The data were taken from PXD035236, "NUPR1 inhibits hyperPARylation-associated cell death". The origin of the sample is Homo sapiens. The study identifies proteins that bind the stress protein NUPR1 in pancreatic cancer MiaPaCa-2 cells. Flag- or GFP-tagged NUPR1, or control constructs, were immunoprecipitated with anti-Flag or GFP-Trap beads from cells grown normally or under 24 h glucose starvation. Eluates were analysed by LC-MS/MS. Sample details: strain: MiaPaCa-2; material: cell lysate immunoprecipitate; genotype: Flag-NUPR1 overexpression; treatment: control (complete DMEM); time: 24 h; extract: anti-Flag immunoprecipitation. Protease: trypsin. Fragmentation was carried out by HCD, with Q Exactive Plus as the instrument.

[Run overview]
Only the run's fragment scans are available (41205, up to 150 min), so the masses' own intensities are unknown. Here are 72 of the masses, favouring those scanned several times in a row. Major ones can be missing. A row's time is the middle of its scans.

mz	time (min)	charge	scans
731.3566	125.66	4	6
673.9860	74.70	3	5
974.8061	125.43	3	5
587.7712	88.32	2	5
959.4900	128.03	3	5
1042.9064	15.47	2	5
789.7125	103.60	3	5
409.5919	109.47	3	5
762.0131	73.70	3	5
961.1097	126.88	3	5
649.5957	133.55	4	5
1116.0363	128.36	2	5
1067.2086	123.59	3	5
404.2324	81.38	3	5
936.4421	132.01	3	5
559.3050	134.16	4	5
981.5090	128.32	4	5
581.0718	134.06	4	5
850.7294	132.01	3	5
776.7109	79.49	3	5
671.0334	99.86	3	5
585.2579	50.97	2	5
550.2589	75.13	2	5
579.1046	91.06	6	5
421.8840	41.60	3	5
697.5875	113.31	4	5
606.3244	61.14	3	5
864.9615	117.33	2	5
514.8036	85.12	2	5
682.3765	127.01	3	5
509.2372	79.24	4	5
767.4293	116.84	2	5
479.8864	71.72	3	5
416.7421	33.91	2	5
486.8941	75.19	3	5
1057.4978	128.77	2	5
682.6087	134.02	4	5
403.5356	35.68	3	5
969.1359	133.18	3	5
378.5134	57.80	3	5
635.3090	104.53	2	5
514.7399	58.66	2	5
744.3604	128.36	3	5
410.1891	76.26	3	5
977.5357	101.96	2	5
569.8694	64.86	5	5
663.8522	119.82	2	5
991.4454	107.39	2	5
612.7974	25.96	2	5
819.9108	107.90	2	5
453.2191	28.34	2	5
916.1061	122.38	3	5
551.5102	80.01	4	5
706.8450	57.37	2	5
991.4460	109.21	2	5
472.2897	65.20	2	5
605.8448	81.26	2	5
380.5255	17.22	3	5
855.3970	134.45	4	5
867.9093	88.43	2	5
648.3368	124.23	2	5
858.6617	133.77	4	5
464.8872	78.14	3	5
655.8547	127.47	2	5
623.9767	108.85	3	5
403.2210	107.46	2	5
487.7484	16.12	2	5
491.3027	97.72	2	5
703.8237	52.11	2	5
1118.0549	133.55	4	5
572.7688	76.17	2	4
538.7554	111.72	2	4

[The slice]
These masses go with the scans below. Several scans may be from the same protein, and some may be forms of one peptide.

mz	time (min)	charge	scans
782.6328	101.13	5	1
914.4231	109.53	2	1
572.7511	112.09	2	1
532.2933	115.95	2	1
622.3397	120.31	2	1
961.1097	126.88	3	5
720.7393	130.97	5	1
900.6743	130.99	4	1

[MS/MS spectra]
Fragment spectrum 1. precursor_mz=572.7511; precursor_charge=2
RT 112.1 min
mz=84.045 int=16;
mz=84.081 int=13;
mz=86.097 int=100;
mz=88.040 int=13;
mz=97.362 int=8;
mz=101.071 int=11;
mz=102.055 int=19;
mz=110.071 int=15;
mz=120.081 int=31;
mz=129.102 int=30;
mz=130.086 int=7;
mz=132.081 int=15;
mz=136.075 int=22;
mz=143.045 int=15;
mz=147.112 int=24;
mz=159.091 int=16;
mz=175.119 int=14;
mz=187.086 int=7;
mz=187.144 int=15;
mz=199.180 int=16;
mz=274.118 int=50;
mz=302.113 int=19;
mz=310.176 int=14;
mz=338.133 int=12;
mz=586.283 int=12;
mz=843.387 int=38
Marked peaks:
84.045	immonium E-H2O
84.081	immonium K-NH3
88.040	a1
101.071	immonium Q
102.055	immonium E
120.081	immonium F
129.102	y1-H2O
130.086	y1-NH3
136.075	immonium Y
147.112	y1
159.091	immonium W
274.118	a2
302.113	b2
310.176	y2
586.283	y4
843.387	y6
Candidate: DWEQFEYK (0.80)
Source protein: Nuclear mitotic apparatus protein 1 (NUMA1, Q14980), if the peptide is right

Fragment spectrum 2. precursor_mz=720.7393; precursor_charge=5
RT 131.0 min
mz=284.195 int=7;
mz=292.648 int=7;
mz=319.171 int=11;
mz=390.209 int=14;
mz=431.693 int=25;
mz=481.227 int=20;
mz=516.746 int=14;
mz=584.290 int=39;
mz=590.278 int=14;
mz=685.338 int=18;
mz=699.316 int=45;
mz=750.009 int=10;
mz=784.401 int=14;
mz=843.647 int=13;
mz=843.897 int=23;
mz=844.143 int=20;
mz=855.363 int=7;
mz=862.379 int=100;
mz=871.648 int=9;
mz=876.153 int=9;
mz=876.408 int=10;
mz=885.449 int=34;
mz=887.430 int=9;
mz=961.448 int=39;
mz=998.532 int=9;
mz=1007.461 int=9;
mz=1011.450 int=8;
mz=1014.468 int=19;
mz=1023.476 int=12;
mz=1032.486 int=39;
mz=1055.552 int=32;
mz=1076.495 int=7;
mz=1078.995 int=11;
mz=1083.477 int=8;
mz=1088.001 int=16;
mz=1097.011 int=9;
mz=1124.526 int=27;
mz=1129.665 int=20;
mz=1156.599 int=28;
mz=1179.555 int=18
Marked peaks:
292.648	y6 2+
319.171	y3
390.209	y4
431.693	y8 2+
481.227	y9 2+
516.746	y10 2+
584.290	y6
590.278	y11 2+
699.316	y7
750.009	y20 3+
862.379	y8
961.448	y9
1007.461	y18 2+
1014.468	y10-H2O
1032.486	y10
1083.477	b10
1179.555	y11
Candidate: VEMEDAHTAVVGIPHGLEDWSFFAVYDGHAGSR (0.90)
Source protein: Protein phosphatase 1B (PPM1B, O75688)

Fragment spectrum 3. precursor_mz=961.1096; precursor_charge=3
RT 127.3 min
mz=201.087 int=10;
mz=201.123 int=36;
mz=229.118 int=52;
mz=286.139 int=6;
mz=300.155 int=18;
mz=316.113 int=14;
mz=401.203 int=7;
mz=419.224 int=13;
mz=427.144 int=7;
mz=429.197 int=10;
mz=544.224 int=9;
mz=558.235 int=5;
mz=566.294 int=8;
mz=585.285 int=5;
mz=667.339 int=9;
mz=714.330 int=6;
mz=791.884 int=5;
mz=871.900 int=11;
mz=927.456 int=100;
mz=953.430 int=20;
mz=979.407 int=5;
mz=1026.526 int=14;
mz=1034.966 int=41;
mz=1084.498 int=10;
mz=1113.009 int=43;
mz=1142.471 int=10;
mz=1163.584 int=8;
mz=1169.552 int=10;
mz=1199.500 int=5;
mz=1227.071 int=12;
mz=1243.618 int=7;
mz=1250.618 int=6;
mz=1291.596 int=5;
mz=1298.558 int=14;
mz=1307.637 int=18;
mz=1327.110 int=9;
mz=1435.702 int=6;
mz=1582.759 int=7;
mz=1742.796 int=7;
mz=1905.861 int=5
Marked peaks:
201.087	int EA
201.123	a2
229.118	b2
300.155	b3
316.113	int AED
401.203	a4
419.224	y5
429.197	b4
544.224	b5
566.294	y6
667.339	y7
927.456	y9
Candidate: VEAEDVGVYYC(cam)ANLQELPYTFGGGTK via the M+1 peak (0.85)

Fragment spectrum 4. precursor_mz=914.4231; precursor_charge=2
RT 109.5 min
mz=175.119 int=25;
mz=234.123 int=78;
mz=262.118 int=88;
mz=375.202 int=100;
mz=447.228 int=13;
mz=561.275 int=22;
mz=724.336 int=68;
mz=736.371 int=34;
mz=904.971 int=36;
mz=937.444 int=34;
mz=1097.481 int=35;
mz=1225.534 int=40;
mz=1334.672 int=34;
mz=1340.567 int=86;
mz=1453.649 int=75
Marked peaks:
175.119	y1
234.123	a2
262.118	b2
375.202	b3
447.228	y4
561.275	y5
724.336	y6
937.444	y8
1097.481	y9
1225.534	y10
1340.567	y11
1453.649	y12
Candidate: NFILDQC(cam)NVYNSGQR (0.99)
Source protein: Heterogeneous nuclear ribonucleoprotein U-like protein 2 (HNRNPUL2, Q1KMD3)

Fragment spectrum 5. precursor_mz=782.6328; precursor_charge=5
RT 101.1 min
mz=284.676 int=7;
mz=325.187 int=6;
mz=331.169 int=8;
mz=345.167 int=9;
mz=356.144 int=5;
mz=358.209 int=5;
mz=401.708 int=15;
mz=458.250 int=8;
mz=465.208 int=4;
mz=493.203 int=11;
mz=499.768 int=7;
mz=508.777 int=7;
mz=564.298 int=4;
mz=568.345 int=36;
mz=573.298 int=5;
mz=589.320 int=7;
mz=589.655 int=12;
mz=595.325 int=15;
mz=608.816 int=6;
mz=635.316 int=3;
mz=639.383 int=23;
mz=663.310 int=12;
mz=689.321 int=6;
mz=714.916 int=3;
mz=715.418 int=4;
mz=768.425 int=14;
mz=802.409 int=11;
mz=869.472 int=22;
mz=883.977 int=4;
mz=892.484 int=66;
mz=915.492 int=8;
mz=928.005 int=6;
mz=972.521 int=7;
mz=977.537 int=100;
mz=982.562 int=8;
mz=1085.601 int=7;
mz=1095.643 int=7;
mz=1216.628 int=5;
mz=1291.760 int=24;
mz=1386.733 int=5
Marked peaks: none made
Candidate: no peptide assigned

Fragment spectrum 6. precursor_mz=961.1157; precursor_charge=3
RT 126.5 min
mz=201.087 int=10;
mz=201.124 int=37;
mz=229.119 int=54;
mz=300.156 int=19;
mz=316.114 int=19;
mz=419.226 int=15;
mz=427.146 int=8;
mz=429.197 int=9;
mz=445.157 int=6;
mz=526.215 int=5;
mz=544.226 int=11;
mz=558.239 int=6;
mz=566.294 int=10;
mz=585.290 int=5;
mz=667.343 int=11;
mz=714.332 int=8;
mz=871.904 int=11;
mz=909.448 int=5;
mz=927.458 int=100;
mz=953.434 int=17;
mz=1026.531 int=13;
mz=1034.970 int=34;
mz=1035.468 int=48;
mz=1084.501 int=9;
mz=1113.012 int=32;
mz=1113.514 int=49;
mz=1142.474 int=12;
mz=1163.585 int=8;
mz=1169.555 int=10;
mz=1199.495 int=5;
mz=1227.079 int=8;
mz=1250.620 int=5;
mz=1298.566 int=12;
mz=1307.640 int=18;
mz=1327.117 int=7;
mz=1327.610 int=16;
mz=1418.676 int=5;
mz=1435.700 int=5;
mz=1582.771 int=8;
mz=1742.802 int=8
Marked peaks:
201.087	int EA
201.124	a2
229.119	b2
300.156	b3
316.114	int AED
419.226	y5
429.197	b4
445.157	int EAED
526.215	b5-H2O
544.226	b5
566.294	y6
667.343	y7
909.448	y9-H2O
927.458	y9
Candidate: VEAEDVGVYYC(cam)ANLQELPYTFGGGTK via the M+1 peak (0.90)

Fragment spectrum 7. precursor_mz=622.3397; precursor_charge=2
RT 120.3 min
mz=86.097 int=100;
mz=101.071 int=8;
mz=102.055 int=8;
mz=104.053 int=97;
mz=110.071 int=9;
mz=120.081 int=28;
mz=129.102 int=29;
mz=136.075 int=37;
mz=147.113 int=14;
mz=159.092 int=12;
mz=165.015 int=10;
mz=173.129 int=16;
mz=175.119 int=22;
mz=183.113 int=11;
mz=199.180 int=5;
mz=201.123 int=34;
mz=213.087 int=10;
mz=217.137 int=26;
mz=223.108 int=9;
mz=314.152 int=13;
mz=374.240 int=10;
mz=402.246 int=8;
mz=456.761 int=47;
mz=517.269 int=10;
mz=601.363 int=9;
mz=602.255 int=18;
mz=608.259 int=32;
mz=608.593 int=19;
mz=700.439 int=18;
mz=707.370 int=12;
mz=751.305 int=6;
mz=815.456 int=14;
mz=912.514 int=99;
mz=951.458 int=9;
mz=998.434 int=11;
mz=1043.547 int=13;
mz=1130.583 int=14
Marked peaks:
86.097	immonium L/I
104.053	immonium M
129.102	y1-H2O
147.113	y1
173.129	a2
183.113	b2-H2O
201.123	b2
213.087	int PD
314.152	b3-H2O
374.240	y3
456.761	y8 2+
601.363	y5
700.439	y6
815.456	y7
912.514	y8
1043.547	y9
1130.583	y10
Candidate: ISMPDVNLNLK (0.99)
Source protein: Neuroblast differentiation-associated protein AHNAK (AHNAK, Q09666)

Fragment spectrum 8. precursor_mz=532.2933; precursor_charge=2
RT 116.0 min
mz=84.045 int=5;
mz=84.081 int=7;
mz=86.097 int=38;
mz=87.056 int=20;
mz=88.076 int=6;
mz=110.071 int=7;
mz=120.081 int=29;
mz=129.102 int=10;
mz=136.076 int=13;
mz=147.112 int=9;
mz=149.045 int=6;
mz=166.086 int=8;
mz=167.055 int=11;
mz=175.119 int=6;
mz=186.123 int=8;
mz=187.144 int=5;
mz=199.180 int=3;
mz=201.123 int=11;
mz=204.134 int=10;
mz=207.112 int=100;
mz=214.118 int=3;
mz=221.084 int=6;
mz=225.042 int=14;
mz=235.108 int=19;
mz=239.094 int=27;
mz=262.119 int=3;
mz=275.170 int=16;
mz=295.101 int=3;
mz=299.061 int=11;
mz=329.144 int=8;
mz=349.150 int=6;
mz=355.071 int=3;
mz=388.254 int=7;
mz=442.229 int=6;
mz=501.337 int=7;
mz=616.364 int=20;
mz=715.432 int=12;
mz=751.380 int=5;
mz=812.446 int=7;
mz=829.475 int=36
Marked peaks:
84.081	immonium K-NH3
86.097	immonium L/I
87.056	immonium N
120.081	immonium F
129.102	y1-H2O
147.112	y1
186.123	y2-H2O
204.134	y2
207.112	a2
214.118	int NV
235.108	b2
262.119	int FN
275.170	y3
329.144	int NVD
349.150	b3
388.254	y4
442.229	int NVDL
501.337	y5
616.364	y6
715.432	y7
812.446	y8-NH3
829.475	y8
Candidate: SFNVDLLAGK (0.99)
Source protein: Galectin-8 (LGALS8, O00214)

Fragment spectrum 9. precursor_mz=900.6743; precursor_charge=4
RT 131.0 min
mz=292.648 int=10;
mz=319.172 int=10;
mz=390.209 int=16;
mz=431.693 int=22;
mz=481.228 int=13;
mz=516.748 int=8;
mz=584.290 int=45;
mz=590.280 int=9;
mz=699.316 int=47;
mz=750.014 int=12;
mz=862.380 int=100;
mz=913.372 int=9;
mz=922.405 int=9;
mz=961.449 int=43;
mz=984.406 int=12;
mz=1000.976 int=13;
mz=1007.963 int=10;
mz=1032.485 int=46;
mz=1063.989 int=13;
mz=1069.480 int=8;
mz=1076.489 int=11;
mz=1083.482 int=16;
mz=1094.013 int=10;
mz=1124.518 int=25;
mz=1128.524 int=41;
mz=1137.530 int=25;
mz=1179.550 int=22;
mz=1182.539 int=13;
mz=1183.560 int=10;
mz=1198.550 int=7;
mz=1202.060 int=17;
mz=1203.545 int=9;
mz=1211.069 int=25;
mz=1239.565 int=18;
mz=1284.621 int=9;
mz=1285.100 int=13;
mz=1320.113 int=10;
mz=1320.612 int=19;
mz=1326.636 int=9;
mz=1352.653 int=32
Same neutral mass as scan 2, in a different charge state and at about the same time. Shared peaks include scan 2's y8 2+, y9, y9 2+, y10, y10 2+, y11, y11 2+ and y20 3+.
Marked peaks:
292.648	y6 2+
319.172	y3
390.209	y4
431.693	y8 2+
481.228	y9 2+
516.748	y10 2+
584.290	y6
590.280	y11 2+
699.316	y7
750.014	y20 3+
862.380	y8
913.372	b8
922.405	y16 2+
961.449	y9
984.406	b9
1000.976	b19 2+
1032.485	y10
1083.482	b10
1094.013	b20 2+
1124.518	y20 2+
1128.524	b21-H2O 2+
1137.530	b21 2+
1179.550	y11
1182.539	b11
1202.060	b22-H2O 2+
1211.069	b22 2+
1239.565	b12
1320.113	b24 2+
1320.612	b24 2+ iso1
1352.653	b13
Candidate: VEMEDAHTAVVGIPHGLEDWSFFAVYDGHAGSR (0.99)
Source protein: Protein phosphatase 1B (PPM1B, O75688)

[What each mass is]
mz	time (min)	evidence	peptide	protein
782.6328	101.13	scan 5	unassigned	-
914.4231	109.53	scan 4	NFILDQC(cam)NVYNSGQR	HNRNPUL2
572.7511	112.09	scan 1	DWEQFEYK (uncertain)	NUMA1, if the peptide is right
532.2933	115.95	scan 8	SFNVDLLAGK	LGALS8
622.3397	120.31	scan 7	ISMPDVNLNLK	AHNAK
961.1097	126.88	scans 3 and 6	VEAEDVGVYYC(cam)ANLQELPYTFGGGTK via the M+1 peak	-
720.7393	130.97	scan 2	VEMEDAHTAVVGIPHGLEDWSFFAVYDGHAGSR	PPM1B
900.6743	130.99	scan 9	VEMEDAHTAVVGIPHGLEDWSFFAVYDGHAGSR	PPM1B